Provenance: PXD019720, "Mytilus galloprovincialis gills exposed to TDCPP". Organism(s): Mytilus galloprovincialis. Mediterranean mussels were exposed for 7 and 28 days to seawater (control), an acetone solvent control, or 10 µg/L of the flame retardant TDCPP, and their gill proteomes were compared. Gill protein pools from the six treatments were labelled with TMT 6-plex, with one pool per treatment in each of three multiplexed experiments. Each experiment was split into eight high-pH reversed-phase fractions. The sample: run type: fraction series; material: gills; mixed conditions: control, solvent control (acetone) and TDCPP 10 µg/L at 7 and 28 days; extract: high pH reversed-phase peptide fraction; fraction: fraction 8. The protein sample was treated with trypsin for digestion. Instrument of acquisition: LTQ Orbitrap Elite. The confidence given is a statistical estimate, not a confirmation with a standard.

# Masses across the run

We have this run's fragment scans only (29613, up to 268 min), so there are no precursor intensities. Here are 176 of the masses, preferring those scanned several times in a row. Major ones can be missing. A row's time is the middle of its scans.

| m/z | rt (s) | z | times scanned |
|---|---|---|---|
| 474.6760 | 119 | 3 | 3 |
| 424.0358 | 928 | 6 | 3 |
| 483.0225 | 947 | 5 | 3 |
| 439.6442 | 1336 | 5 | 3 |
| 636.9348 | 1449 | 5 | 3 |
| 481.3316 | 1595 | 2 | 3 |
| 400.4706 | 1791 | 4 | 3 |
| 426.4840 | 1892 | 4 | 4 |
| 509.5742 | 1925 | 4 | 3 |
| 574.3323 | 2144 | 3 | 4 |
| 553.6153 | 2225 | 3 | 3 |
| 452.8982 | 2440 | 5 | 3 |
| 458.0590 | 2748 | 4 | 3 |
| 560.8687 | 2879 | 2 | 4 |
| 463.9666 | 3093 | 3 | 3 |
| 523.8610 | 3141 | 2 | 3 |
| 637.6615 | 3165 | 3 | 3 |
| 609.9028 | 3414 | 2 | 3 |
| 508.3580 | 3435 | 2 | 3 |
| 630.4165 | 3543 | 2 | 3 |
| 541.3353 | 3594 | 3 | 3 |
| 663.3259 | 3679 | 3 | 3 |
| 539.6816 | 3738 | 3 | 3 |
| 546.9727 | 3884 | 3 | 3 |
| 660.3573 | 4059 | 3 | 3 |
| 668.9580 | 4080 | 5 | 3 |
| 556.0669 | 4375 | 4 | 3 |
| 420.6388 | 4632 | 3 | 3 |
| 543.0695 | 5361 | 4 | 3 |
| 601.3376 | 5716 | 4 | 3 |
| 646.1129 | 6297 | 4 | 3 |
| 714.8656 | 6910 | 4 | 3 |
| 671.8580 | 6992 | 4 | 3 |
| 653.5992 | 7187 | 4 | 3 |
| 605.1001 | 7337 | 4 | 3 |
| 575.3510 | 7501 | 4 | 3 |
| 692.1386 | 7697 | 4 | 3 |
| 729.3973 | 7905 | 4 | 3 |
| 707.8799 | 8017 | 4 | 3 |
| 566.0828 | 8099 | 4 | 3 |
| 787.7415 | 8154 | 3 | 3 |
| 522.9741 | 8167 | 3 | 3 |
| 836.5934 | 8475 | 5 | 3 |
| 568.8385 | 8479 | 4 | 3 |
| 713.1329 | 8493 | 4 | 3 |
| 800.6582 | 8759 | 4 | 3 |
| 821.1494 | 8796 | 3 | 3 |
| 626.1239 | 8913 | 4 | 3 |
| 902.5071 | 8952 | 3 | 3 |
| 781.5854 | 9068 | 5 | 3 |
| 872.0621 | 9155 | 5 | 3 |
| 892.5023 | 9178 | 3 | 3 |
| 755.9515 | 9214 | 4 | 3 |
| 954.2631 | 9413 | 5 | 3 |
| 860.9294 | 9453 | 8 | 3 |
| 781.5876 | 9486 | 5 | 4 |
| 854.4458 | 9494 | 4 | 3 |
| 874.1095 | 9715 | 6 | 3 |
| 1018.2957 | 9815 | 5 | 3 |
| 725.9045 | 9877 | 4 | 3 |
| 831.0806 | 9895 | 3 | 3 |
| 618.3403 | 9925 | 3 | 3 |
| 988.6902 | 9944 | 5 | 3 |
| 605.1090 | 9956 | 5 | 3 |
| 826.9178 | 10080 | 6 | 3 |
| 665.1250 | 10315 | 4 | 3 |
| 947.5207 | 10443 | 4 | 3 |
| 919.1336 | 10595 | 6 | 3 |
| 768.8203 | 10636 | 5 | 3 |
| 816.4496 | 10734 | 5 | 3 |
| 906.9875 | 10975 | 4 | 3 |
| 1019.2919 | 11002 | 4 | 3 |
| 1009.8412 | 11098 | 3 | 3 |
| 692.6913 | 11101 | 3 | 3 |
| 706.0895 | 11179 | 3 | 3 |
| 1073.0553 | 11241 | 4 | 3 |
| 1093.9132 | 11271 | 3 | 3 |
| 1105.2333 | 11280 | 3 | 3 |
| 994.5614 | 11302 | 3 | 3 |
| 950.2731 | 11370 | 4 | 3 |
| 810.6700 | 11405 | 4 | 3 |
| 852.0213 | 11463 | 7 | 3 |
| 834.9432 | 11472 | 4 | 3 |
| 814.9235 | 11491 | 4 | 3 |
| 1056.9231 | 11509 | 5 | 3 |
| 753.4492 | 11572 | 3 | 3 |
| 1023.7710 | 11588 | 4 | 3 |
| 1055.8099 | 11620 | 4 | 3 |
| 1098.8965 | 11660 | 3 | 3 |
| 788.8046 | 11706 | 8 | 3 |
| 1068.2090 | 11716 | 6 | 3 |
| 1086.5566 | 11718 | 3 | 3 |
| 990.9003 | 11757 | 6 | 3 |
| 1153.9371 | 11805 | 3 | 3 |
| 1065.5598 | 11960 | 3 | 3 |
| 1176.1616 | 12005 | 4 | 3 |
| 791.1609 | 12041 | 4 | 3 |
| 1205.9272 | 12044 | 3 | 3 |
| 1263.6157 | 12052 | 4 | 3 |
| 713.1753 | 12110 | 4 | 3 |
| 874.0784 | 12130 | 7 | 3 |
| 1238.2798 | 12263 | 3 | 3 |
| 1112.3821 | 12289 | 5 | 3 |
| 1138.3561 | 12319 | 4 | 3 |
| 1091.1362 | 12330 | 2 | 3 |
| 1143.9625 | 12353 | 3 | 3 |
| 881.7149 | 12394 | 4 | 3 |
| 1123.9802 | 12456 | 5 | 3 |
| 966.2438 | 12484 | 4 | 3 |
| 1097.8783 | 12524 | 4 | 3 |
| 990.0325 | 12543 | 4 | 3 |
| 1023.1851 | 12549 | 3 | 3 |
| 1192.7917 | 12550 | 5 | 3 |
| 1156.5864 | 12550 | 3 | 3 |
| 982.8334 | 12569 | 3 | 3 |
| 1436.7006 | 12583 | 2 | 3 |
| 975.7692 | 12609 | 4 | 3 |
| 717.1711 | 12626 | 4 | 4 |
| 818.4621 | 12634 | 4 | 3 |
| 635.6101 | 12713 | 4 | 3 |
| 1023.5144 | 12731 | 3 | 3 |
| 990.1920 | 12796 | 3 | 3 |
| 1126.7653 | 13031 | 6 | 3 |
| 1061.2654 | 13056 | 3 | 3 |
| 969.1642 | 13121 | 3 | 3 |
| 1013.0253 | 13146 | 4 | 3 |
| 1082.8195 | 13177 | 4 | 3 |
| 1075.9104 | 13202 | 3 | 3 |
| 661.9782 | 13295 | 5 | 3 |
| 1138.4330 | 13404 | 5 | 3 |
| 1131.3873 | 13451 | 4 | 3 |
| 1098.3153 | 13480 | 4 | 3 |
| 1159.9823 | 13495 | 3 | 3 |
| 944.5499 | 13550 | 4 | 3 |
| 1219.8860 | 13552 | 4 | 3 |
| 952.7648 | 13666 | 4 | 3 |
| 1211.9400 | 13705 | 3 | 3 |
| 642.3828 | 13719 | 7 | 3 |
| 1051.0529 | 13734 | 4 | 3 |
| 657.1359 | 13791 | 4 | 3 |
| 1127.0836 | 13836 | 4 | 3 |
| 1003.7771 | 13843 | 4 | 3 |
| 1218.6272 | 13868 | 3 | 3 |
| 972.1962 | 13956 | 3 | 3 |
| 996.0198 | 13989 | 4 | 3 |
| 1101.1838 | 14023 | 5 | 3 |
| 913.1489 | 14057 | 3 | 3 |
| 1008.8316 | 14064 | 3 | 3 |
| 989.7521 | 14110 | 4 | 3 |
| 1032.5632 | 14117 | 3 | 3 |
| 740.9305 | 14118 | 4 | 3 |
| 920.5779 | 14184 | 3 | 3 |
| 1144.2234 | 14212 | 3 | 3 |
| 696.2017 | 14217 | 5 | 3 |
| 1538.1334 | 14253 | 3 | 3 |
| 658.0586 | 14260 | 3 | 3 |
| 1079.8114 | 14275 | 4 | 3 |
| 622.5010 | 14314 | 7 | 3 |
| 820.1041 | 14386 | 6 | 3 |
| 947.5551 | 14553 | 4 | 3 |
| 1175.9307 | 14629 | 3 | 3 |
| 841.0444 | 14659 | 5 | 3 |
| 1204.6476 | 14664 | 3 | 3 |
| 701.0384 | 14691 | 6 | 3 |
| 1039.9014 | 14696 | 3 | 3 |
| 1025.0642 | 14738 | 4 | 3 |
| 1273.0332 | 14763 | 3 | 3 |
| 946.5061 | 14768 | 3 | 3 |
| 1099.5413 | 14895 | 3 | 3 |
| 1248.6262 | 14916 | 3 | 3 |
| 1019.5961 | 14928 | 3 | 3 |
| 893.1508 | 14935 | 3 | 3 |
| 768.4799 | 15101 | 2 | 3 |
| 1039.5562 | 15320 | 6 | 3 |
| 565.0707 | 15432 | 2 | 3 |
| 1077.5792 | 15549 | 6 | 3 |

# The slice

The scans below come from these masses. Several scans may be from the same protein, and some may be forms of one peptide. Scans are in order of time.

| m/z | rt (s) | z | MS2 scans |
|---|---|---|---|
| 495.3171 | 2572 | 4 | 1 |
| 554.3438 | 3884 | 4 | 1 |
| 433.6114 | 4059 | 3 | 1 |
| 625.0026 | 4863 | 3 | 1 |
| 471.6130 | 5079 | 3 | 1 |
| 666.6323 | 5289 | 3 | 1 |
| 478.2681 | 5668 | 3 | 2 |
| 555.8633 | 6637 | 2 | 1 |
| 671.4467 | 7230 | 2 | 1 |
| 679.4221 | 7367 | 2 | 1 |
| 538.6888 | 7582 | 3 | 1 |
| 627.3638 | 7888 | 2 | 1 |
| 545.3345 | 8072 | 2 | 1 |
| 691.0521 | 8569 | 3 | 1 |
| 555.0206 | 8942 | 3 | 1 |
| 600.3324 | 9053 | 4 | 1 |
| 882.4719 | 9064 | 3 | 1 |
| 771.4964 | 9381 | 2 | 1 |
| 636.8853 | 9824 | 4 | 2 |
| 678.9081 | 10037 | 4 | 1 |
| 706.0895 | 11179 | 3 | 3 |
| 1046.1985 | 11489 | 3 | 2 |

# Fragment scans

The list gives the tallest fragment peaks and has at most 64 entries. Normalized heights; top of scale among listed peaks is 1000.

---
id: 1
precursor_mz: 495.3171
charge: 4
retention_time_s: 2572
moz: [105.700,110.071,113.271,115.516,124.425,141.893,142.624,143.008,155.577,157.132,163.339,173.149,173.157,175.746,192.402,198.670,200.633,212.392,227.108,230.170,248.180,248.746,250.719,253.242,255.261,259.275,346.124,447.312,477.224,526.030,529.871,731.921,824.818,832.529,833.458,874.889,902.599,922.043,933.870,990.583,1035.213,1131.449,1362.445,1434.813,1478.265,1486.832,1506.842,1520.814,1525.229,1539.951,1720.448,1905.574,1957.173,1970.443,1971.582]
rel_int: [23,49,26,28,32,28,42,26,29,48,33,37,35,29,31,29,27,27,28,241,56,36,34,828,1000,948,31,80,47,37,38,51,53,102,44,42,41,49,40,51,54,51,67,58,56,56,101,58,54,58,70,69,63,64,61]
Putative IDs:
- (+229.16)-GK(+229.16)STGTPSK(+229.16)AK(+229.16) 0.55
- another sequence or form 0.45
Assignments:
447.31  y2
832.53  b4
990.58  b6
230.17  cleaved tag

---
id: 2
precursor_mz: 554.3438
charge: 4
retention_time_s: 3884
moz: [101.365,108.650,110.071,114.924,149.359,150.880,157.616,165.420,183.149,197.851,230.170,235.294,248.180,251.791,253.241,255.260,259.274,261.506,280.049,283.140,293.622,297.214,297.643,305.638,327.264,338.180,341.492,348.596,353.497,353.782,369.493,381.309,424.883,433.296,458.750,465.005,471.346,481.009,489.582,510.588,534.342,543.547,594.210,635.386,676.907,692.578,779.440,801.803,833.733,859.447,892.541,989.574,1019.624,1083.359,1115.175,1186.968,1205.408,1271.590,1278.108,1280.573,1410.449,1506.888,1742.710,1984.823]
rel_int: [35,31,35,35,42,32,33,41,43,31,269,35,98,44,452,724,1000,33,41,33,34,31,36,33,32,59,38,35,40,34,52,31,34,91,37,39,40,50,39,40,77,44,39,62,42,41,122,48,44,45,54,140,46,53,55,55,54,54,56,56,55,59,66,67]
Putative IDs:
- (+229.16)-GNIK(+229.16)PTRPIGSTTGK(+229.16) 0.90
Assignments:
433.30  y2
534.34  y3
635.39  y4
779.44  y6
892.54  y7
989.57  y8
230.17  cleaved tag

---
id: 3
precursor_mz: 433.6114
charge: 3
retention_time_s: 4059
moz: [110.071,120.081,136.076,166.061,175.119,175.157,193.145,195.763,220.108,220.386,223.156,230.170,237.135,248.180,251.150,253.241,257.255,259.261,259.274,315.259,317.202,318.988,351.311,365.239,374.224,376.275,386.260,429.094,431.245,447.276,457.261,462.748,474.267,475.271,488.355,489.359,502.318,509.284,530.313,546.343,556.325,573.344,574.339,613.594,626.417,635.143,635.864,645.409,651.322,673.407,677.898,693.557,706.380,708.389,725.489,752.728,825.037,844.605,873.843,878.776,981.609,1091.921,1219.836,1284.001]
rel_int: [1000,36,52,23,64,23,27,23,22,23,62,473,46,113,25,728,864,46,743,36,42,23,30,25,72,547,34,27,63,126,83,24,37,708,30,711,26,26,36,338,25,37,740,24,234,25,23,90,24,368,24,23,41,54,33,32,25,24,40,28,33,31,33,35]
Putative IDs:
- (+229.16)-SGTVVHLK(+229.16) 0.99
Assignments:
376.28  y1
489.36  y2
626.42  y3
725.49  y4
317.20  b1
374.22  b2
475.27  b3
574.34  b4
673.41  b5
457.26  b3-H2O
556.33  b4-H2O
447.28  a3
546.34  a4
645.41  a5
223.16  int(HL-CO)
237.14  int(VH)
251.15  int(HL)
110.07  imm H
230.17  cleaved tag

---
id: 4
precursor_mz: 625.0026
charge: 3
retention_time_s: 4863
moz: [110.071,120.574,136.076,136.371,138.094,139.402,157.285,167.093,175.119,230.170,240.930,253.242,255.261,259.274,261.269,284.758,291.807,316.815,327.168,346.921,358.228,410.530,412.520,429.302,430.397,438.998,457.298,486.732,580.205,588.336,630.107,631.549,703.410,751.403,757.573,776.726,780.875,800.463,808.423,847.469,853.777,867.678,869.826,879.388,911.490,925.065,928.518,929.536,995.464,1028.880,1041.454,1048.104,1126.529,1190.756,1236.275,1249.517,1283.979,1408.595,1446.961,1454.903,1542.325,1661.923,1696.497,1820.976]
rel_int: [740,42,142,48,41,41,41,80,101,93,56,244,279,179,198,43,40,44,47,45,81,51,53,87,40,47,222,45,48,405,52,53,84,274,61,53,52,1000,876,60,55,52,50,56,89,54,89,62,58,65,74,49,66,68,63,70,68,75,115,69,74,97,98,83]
Putative IDs:
- (+229.16)-GAVMYGHQPQTISVR 0.99
Assignments:
175.12  y1
703.41  y6
800.46  y7
928.52  y8
358.23  b2
457.30  b3
588.34  b4
751.40  b5
808.42  b6
911.49  y8-NH3
429.30  a3
327.17  int(PQT)
110.07  imm H
136.08  imm Y
230.17  cleaved tag

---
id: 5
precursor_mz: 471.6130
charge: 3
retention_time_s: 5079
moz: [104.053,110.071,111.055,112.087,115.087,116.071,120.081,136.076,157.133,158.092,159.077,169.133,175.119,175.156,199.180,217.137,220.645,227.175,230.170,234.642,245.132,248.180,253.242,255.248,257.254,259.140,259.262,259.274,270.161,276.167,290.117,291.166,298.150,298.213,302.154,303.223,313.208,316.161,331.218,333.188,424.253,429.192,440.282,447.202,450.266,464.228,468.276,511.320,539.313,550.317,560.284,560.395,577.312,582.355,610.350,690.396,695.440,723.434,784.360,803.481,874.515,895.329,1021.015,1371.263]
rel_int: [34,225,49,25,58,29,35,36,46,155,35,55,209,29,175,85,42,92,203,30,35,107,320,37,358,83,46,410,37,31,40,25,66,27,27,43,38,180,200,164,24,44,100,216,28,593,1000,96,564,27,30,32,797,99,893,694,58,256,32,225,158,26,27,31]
Putative IDs:
- (+229.16)-THAAIIIMGTR 0.99
Assignments:
175.12  y1
276.17  y2
333.19  y3
464.23  y4
577.31  y5
690.40  y6
803.48  y7
874.52  y8
331.22  b1
468.28  b2
234.64  b2(2+)
539.31  b3
270.16  b3(2+)
610.35  b4
723.43  b5
158.09  y1-NH3
259.14  y2-NH3
316.16  y3-NH3
447.20  y4-NH3
560.28  y5-NH3
450.27  b2-H2O
303.22  a1
440.28  a2
511.32  a3
582.36  a4
695.44  a5
159.08  int(GT)
199.18  int(II-CO)
217.14  int(IM-CO)
227.18  int(II)
245.13  int(IM)
290.12  int(MGT)
298.21  int(AII)
302.15  int(IMG)
104.05  imm M
110.07  imm H
112.09  imm R-NH3
230.17  cleaved tag

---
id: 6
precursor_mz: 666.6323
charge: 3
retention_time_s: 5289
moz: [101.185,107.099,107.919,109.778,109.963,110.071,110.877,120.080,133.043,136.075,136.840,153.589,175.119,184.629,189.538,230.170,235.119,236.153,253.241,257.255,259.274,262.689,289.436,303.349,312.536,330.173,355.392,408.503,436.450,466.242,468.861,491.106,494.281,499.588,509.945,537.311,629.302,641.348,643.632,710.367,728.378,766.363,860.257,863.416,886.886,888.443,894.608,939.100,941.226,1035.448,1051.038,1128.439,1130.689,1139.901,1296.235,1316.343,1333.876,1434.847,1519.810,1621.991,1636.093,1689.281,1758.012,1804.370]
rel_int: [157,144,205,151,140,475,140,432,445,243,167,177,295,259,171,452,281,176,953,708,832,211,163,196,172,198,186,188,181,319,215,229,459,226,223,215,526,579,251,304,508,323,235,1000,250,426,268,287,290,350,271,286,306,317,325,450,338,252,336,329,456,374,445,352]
Putative IDs:
- (+229.16)-YTFSC(+57.02)C(+57.02)SPHYYQR 0.99
Assignments:
175.12  y1
466.24  y3
629.30  y4
766.36  y5
863.42  y6
494.28  b2
641.35  b3
728.38  b4
710.37  b4-H2O
110.07  imm H
120.08  imm F
133.04  imm C(cam)
136.08  imm Y
230.17  cleaved tag

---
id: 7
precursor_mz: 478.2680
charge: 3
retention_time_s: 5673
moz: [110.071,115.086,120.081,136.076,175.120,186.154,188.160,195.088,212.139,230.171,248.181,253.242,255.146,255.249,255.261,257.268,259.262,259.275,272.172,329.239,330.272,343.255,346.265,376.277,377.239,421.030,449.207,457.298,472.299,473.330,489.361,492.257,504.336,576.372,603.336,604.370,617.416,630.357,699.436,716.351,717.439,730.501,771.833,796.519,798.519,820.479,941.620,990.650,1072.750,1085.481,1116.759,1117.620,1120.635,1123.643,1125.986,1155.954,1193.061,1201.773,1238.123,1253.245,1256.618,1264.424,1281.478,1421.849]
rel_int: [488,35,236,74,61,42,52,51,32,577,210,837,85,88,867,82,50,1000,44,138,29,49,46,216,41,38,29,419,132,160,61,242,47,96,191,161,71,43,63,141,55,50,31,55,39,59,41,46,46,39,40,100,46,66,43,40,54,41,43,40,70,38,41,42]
Putative IDs:
- (+229.16)-VQFLSHGYPR 0.99
Assignments:
175.12  y1
272.17  y2
492.26  y4
716.35  y6
329.24  b1
457.30  b2
604.37  b3
255.15  y2-NH3
699.44  b4-H2O
576.37  a3
110.07  imm H
120.08  imm F
136.08  imm Y
230.17  cleaved tag

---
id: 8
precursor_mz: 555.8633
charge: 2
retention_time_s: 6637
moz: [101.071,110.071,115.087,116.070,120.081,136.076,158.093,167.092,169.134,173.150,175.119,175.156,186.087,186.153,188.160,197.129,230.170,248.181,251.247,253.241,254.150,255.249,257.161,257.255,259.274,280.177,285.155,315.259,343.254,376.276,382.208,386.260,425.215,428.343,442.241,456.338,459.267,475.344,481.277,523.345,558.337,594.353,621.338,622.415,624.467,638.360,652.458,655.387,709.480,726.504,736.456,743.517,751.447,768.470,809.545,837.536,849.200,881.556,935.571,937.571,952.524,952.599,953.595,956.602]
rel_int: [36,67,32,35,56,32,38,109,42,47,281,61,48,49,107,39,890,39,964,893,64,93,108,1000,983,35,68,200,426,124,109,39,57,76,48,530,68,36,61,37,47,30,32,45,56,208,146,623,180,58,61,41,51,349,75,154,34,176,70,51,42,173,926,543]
Putative IDs:
- (+229.16)-LLPVGQVR 0.99
Assignments:
175.12  y1
459.27  y4
558.34  y5
655.39  y6
768.47  y7
343.25  b1
456.34  b2
652.46  b4
709.48  b5
837.54  b6
158.09  y1-NH3
257.16  y2-NH3
442.24  y4-NH3
638.36  y6-NH3
751.45  y7-NH3
315.26  a1
428.34  a2
624.47  a4
809.55  a6
254.15  int(PVG)
285.16  int(VGQ)
382.21  int(PVGQ)
481.28  int(PVGQV)
101.07  imm Q
230.17  cleaved tag

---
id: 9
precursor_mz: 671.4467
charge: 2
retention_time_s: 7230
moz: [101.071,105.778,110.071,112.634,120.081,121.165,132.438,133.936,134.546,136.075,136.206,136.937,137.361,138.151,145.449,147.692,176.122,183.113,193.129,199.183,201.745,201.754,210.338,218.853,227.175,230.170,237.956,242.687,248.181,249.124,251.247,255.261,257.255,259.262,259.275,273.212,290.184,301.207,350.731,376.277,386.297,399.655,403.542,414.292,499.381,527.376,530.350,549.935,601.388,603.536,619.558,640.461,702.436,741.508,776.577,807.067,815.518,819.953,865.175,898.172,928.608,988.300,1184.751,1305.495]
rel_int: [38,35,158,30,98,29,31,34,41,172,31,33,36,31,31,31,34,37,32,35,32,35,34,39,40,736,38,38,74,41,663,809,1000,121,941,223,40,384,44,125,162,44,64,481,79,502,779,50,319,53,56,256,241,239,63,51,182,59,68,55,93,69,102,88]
Putative IDs:
- (+229.16)-AIIITAPGK(+229.16) 0.99
Assignments:
376.28  y1
530.35  y3
601.39  y4
702.44  y5
815.52  y6
928.61  y7
301.21  b1
414.29  b2
527.38  b3
640.46  b4
741.51  b5
273.21  a1
386.30  a2
499.38  a3
230.17  cleaved tag

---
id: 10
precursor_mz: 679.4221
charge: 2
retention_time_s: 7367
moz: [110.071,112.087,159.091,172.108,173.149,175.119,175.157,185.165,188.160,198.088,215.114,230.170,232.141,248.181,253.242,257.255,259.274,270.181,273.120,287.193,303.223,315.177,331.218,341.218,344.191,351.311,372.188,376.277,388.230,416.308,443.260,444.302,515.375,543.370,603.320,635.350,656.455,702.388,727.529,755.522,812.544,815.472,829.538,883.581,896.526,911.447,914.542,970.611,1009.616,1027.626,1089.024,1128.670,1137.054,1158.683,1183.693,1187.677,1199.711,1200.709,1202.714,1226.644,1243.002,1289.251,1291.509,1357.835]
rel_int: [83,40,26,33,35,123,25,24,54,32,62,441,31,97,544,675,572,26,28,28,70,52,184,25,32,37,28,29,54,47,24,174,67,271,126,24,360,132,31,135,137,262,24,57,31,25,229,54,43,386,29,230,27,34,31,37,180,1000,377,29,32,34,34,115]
Putative IDs:
- (+229.16)-TLVLVGASGVGR 0.99
Assignments:
175.12  y1
232.14  y2
388.23  y4
603.32  y7
702.39  y8
815.47  y9
914.54  y10
331.22  b1
444.30  b2
543.37  b3
656.46  b4
755.52  b5
812.54  b6
883.58  b7
970.61  b8
1027.63  b9
215.11  y2-NH3
896.53  y10-H2O
1009.62  b9-H2O
303.22  a1
416.31  a2
515.38  a3
727.53  a5
1357.84  p
270.18  int(LVG)
273.12  int(GASG)
341.22  int(LVGA)
112.09  imm R-NH3
230.17  cleaved tag

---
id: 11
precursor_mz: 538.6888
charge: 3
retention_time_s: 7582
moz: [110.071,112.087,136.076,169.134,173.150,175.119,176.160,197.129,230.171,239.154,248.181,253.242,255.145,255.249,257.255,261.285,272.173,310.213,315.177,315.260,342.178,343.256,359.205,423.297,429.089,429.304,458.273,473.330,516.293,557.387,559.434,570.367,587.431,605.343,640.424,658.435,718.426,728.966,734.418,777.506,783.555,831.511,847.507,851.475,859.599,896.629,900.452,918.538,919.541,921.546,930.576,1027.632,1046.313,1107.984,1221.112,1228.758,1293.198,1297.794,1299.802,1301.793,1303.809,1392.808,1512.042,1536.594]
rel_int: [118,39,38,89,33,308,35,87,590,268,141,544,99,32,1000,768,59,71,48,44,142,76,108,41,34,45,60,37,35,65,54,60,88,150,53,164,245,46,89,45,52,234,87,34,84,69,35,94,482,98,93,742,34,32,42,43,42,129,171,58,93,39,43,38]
Putative IDs:
- (+229.16)-K(+229.16)PVILFVPSR 0.95
Assignments:
175.12  y1
359.21  y3
458.27  y4
605.34  y5
718.43  y6
831.51  y7
930.58  y8
1027.63  y9
587.43  b1
783.56  b3
896.63  b4
342.18  y3-NH3
559.43  a1
310.21  int(PVI)
423.30  int(PVIL)
570.37  int(PVILF)
112.09  imm R-NH3
230.17  cleaved tag

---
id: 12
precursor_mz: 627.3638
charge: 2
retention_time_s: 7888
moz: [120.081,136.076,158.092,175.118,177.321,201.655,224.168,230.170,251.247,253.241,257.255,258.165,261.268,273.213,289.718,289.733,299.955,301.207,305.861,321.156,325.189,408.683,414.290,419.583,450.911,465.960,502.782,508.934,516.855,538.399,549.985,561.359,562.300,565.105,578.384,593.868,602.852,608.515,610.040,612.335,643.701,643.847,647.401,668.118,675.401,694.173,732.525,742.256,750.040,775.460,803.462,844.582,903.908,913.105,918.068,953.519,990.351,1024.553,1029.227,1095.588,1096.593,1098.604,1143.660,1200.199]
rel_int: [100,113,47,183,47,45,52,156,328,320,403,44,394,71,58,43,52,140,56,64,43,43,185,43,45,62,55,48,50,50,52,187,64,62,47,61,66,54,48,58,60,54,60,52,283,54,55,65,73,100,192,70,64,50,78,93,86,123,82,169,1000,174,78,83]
Putative IDs:
- (+229.16)-ALFNQLYR 0.99
Assignments:
175.12  y1
953.52  y7
301.21  b1
414.29  b2
561.36  b3
675.40  b4
803.46  b5
158.09  y1-NH3
321.16  y2-NH3
562.30  y4-NH3
273.21  a1
775.46  a5
120.08  imm F
136.08  imm Y
230.17  cleaved tag

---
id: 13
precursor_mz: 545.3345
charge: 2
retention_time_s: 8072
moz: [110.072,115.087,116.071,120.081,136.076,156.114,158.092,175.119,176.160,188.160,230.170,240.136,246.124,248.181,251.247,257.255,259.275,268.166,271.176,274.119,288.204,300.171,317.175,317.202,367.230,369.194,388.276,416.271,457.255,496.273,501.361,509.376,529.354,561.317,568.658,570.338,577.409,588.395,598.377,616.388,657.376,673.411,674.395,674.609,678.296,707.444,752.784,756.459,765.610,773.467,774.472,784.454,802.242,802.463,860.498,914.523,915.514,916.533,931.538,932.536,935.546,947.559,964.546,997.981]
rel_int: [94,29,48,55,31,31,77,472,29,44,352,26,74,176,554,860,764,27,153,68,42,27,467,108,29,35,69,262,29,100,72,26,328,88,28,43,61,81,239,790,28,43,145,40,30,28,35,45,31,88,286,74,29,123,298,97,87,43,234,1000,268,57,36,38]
Putative IDs:
- (+229.16)-SVISWIR 0.99
Assignments:
175.12  y1
288.20  y2
561.32  y4
674.40  y5
773.47  y6
317.20  b1
416.27  b2
529.35  b3
616.39  b4
802.46  b5
158.09  y1-NH3
271.18  y2-NH3
457.26  y3-NH3
657.38  y5-NH3
598.38  b4-H2O
784.45  b5-H2O
388.28  a2
501.36  a3
588.40  a4
774.47  a5
230.17  cleaved tag

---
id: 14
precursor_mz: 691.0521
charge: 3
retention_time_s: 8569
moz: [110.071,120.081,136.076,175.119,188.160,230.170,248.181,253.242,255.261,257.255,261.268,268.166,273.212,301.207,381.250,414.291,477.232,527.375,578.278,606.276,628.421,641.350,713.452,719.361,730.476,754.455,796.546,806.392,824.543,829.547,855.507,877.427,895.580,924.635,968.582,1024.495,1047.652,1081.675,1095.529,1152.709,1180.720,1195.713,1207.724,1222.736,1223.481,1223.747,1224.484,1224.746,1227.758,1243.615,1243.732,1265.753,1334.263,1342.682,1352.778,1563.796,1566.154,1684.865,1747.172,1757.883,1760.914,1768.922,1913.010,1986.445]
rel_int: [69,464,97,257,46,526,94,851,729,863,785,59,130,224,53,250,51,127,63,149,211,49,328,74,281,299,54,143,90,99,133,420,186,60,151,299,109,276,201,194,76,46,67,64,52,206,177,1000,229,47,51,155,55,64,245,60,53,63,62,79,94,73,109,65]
Putative IDs:
- (+229.16)-SC(+57.02)ELSAFAFVPTK(+229.16)R 0.99
Assignments:
175.12  y1
730.48  y4
829.55  y5
1047.65  y7
1265.75  y9
1352.78  y10
477.23  b2
606.28  b3
719.36  b4
806.39  b5
877.43  b6
1024.50  b7
1095.53  b8
713.45  y4-NH3
578.28  a3
120.08  imm F
230.17  cleaved tag

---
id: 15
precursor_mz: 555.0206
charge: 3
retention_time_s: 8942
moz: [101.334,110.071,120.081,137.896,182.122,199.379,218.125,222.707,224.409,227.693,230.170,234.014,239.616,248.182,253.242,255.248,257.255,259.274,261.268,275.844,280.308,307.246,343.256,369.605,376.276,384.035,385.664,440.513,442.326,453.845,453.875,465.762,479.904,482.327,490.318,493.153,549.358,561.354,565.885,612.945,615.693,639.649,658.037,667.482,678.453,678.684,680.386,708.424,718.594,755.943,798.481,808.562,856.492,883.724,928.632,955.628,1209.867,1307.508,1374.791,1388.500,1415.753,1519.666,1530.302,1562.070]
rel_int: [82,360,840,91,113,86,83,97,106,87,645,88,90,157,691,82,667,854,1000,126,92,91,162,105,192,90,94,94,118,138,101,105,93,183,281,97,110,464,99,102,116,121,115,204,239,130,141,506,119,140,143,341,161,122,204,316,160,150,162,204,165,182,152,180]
Putative IDs:
- (+229.16)-RIPVLFFANK(+229.16) 0.98
Assignments:
376.28  y1
490.32  y2
561.35  y3
708.42  y4
808.56  b5
955.63  b6
482.33  b2-NH3
678.45  b4-NH3
120.08  imm F
230.17  cleaved tag

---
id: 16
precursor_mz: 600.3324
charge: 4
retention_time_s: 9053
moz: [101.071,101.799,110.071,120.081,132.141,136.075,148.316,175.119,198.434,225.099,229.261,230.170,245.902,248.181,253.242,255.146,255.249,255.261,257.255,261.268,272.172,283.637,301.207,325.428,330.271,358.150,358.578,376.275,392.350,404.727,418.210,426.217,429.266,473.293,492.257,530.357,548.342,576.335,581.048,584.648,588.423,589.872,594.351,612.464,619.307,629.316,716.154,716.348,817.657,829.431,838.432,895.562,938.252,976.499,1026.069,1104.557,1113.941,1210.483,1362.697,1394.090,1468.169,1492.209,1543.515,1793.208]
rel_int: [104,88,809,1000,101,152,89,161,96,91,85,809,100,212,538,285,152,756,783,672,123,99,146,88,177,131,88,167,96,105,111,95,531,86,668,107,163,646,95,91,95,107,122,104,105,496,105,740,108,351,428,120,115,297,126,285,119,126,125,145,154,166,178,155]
Against scan 7, the neutral mass is about 965.52 Da heavier. Shared peaks include that scan's y1, y2, y4 and y6.
Putative IDs:
- (+229.16)-AQFFDK(+229.16)VQFLSHGYPR 0.99
Assignments:
175.12  y1
272.17  y2
492.26  y4
629.32  y5
716.35  y6
829.43  y7
976.50  y8
1104.56  y9
301.21  b1
429.27  b2
576.34  b3
838.43  b5
255.15  y2-NH3
418.21  y3-NH3
548.34  a3
225.10  int(SH)
358.15  int(HGY)
473.29  int(DK(+229.16))
101.07  imm Q
110.07  imm H
120.08  imm F
136.08  imm Y
230.17  cleaved tag

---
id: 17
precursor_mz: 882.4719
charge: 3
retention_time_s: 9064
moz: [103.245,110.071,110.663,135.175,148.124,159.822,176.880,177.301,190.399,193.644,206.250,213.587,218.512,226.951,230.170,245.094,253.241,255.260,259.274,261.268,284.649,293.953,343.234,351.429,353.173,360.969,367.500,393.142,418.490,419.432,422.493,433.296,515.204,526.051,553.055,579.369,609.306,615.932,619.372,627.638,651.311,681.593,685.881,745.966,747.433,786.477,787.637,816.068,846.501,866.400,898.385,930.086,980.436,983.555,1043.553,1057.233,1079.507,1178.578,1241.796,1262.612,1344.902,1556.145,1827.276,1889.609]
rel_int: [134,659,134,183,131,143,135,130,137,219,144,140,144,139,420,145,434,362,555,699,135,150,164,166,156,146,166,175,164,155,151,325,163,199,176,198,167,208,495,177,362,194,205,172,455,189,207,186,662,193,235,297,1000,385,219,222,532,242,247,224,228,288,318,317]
Putative IDs:
- (+229.16)-C(+57.02)NFTNNVVTVGNIHVQWGK(+229.16) 0.99
Assignments:
433.30  y2
619.37  y3
747.43  y4
846.50  y5
983.56  y6
651.31  b3
866.40  b5
980.44  b6
1079.51  b7
1178.58  b8
1262.61  b9-NH3
110.07  imm H
230.17  cleaved tag

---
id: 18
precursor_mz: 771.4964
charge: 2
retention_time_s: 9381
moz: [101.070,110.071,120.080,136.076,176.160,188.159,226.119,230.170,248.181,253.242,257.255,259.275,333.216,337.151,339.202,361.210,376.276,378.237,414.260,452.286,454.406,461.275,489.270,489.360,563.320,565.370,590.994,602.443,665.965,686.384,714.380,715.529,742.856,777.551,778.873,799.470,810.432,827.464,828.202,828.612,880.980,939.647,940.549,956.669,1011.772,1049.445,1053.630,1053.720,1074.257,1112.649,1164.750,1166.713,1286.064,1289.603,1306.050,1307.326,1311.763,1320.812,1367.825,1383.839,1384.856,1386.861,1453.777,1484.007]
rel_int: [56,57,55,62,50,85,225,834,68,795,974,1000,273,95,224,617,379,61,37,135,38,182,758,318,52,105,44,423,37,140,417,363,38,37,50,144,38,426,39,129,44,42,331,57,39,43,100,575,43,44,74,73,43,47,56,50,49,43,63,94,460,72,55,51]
Putative IDs:
- (+229.16)-MQPQIILLK(+229.16) 0.99
Assignments:
376.28  y1
489.36  y2
602.44  y3
715.53  y4
828.61  y5
956.67  y6
1053.72  y7
361.21  b1
489.27  b2
714.38  b4
827.46  b5
940.55  b6
1053.63  b7
1166.71  b8
939.65  y6-NH3
1164.75  y8-NH3
810.43  b5-NH3
333.22  a1
461.28  a2
686.38  a4
799.47  a5
226.12  int(QP)
339.20  int(PQI)
452.29  int(PQII)
565.37  int(PQIIL)
101.07  imm Q
230.17  cleaved tag

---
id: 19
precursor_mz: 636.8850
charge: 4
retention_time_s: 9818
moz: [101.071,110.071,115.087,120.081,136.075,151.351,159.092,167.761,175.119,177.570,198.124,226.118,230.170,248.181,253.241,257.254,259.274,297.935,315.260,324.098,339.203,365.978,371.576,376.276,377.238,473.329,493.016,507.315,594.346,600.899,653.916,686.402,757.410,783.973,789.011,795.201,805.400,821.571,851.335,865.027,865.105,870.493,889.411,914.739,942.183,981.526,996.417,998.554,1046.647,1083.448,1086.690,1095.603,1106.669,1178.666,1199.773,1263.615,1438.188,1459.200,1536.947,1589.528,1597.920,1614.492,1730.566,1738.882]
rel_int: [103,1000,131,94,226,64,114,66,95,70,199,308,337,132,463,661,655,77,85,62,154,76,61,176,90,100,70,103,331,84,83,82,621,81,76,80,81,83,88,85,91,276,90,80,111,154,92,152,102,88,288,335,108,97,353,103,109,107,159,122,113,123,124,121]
Putative IDs:
- (+229.16)-GDK(+229.16)LTLLHIPQLYSMK(+229.16) 0.99
Assignments:
376.28  y1
507.32  y2
594.35  y3
757.41  y4
870.49  y5
998.55  y6
1095.60  y7
1086.69  b6
1199.77  b7
981.53  y6-NH3
339.20  int(IPQ)
101.07  imm Q
110.07  imm H
136.08  imm Y
230.17  cleaved tag

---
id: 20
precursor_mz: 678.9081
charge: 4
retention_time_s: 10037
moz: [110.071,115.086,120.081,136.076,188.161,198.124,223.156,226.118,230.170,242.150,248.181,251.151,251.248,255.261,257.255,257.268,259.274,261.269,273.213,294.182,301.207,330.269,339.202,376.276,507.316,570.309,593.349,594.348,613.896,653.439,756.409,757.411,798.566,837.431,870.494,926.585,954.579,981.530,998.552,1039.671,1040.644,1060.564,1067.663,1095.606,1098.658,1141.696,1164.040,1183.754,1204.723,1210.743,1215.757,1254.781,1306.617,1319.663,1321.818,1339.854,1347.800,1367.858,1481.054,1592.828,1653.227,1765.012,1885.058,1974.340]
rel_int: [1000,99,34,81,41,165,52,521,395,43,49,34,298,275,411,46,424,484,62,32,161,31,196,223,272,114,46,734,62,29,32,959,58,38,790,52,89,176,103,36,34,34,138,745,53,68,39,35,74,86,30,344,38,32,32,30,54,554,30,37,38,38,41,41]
Against scan 19, the neutral mass is about 168.09 Da heavier. Shared peaks include scan 19's y1, y2, y3, y4, y5, y6 and y7. Moved by the same mass: scan 19's b6 to 1254.78 (b8 here), b7 to 1367.86 (b9 here).
Putative IDs:
- (+229.16)-APGDK(+229.16)LTLLHIPQLYSMK(+229.16) 0.99
Assignments:
376.28  y1
507.32  y2
594.35  y3
757.41  y4
870.49  y5
998.55  y6
1095.61  y7
301.21  b1
570.31  b4
1040.64  b6
1141.70  b7
1254.78  b8
1367.86  b9
981.53  y6-NH3
273.21  a1
198.12  int(PQ-CO)
223.16  int(LH-CO)
226.12  int(PQ)
242.15  int(QL)
251.15  int(LH)
339.20  int(IPQ)
110.07  imm H
136.08  imm Y
230.17  cleaved tag

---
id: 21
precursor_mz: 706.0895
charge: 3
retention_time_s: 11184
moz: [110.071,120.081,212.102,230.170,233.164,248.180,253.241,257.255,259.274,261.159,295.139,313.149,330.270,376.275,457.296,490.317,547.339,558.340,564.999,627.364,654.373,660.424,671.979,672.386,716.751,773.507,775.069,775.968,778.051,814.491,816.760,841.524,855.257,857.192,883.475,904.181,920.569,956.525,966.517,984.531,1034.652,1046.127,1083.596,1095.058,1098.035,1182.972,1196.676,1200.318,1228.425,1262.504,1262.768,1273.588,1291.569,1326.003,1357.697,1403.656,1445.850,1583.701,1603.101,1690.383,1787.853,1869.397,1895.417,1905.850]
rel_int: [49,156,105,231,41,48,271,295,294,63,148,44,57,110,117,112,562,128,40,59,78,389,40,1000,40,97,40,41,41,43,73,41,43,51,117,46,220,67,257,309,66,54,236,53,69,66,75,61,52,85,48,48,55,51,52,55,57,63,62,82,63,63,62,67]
Putative IDs:
- (+229.16)-NLTNPNTVIFLIGNK(+229.16) 0.99
Assignments:
376.28  y1
490.32  y2
547.34  y3
660.42  y4
773.51  y5
920.57  y6
457.30  b2
558.34  b3
672.39  b4
883.48  b6
984.53  b7
1083.60  b8
1196.68  b9
654.37  b4-H2O
966.52  b7-H2O
212.10  int(NP)
233.16  int(IF-CO)
261.16  int(IF)
295.14  int(TNP-H2O)
313.15  int(TNP)
120.08  imm F
230.17  cleaved tag

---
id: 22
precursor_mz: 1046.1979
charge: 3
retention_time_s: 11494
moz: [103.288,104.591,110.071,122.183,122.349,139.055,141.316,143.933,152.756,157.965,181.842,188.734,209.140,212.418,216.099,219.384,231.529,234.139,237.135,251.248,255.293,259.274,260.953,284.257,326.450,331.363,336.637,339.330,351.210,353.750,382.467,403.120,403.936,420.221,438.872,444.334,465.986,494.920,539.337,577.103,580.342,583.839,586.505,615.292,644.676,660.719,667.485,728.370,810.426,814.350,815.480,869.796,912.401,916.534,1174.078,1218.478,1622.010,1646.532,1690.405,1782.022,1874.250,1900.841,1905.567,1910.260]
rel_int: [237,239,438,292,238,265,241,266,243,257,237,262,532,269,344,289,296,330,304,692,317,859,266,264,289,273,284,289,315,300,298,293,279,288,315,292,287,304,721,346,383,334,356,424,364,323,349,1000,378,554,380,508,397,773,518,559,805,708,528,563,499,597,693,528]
Putative IDs:
- HVYSQLPFVWTNPYNTC(+57.02)ITYIYK(+229.16) 0.85
- another sequence or form 0.15
Assignments:
539.34  y2
815.48  y4
916.53  y5
237.14  b2
615.29  b5
728.37  b6
209.14  a2
110.07  imm H

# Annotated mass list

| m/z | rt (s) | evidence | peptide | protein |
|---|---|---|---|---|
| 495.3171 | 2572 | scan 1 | (+229.16)-GK(+229.16)STGTPSK(+229.16)AK(+229.16) (uncertain) | Endonuclease/exonuclease/phosphatase domain-containing protein (A0A8B6C964), if the peptide is right |
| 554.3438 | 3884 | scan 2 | (+229.16)-GNIK(+229.16)PTRPIGSTTGK(+229.16) | VWFA domain-containing protein (A0A8B6H052) |
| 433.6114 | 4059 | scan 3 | (+229.16)-SGTVVHLK(+229.16) | protein-tyrosine-phosphatase (A0A8B6CWI5) |
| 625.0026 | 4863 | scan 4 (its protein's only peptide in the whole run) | (+229.16)-GAVMYGHQPQTISVR | Uncharacterized protein (A0A8B6D982) (rests on one peptide) |
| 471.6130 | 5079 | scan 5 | (+229.16)-THAAIIIMGTR | UspA domain-containing protein (A0A8B6H6V5) |
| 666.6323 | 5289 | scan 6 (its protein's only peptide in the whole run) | (+229.16)-YTFSC(+57.02)C(+57.02)SPHYYQR | Uncharacterized protein (A0A8B6GM70) (rests on one peptide) |
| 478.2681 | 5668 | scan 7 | (+229.16)-VQFLSHGYPR | NADH dehydrogenase [ubiquinone] 1 alpha subcomplex subunit 9, mitochondrial (A0A8B6HF84) |
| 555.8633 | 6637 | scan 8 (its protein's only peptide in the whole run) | (+229.16)-LLPVGQVR | Uncharacterized protein (A0A3L5TSG4) (rests on one peptide) |
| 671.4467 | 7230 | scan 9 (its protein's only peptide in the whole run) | (+229.16)-AIIITAPGK(+229.16) | Enoyl-CoA hydratase domain-containing protein 3, mitochondrial (A0A8B6CLL0) (rests on one peptide) |
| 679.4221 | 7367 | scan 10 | (+229.16)-TLVLVGASGVGR | MAGUK p55 subfamily member 6 (A0A8B6DCW7) |
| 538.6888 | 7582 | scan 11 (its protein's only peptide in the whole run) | (+229.16)-K(+229.16)PVILFVPSR | U5 small nuclear ribonucleoprotein 200 kDa helicase (A0A8B6CVL6) (rests on one peptide) |
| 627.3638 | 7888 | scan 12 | (+229.16)-ALFNQLYR | Endonuclease/exonuclease/phosphatase domain-containing protein (A0A8B6C964) |
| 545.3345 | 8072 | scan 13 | (+229.16)-SVISWIR | Alpha-mannosidase (A0A8B6FCA2) |
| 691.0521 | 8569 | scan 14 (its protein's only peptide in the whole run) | (+229.16)-SC(+57.02)ELSAFAFVPTK(+229.16)R | Uncharacterized protein (A0A8B6GDC8) (rests on one peptide) |
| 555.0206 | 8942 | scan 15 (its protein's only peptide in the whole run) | (+229.16)-RIPVLFFANK(+229.16) | ADP-ribosylation factor-like protein 6 (A0A8B6FX86) (rests on one peptide) |
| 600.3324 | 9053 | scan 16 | (+229.16)-AQFFDK(+229.16)VQFLSHGYPR | NADH dehydrogenase [ubiquinone] 1 alpha subcomplex subunit 9, mitochondrial (A0A8B6HF84) |
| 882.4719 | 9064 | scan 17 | (+229.16)-C(+57.02)NFTNNVVTVGNIHVQWGK(+229.16) | Endonuclease/exonuclease/phosphatase domain-containing protein (A0A8B6C964) |
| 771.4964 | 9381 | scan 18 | (+229.16)-MQPQIILLK(+229.16) | T-complex protein 1 subunit eta (A0A8B6BDM5) |
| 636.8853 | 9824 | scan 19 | (+229.16)-GDK(+229.16)LTLLHIPQLYSMK(+229.16) | UspA domain-containing protein (A0A8B6H6V5) |
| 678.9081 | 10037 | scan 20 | (+229.16)-APGDK(+229.16)LTLLHIPQLYSMK(+229.16) | UspA domain-containing protein (A0A8B6H6V5) |
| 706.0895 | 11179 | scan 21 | (+229.16)-NLTNPNTVIFLIGNK(+229.16) | Ras-related protein Rab-14 (A0A8B6CUP7) |
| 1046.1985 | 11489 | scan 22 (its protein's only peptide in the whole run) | HVYSQLPFVWTNPYNTC(+57.02)ITYIYK(+229.16) | COI (rests on one peptide) |

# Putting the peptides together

- Scans 5, 19 and 20: 3 peptides of UspA domain-containing protein (MGAL_10B076324, A0A8B6H6V5). These scans cover residues 31-48 and 104-114 of its 144 residues.
- Scans 7 and 16: 2 peptides of NADH dehydrogenase [ubiquinone] 1 alpha subcomplex subunit 9, mitochondrial (MGAL_10B042570, A0A8B6HF84). These scans cover residues 137-152 of its 224 residues.
- Scans 12 and 17: 2 peptides of Endonuclease/exonuclease/phosphatase domain-containing protein (MGAL_10B017030, A0A8B6C964). These scans cover residues 811-829 and 904-911 of its 994 residues. Scan 1 may belong here too.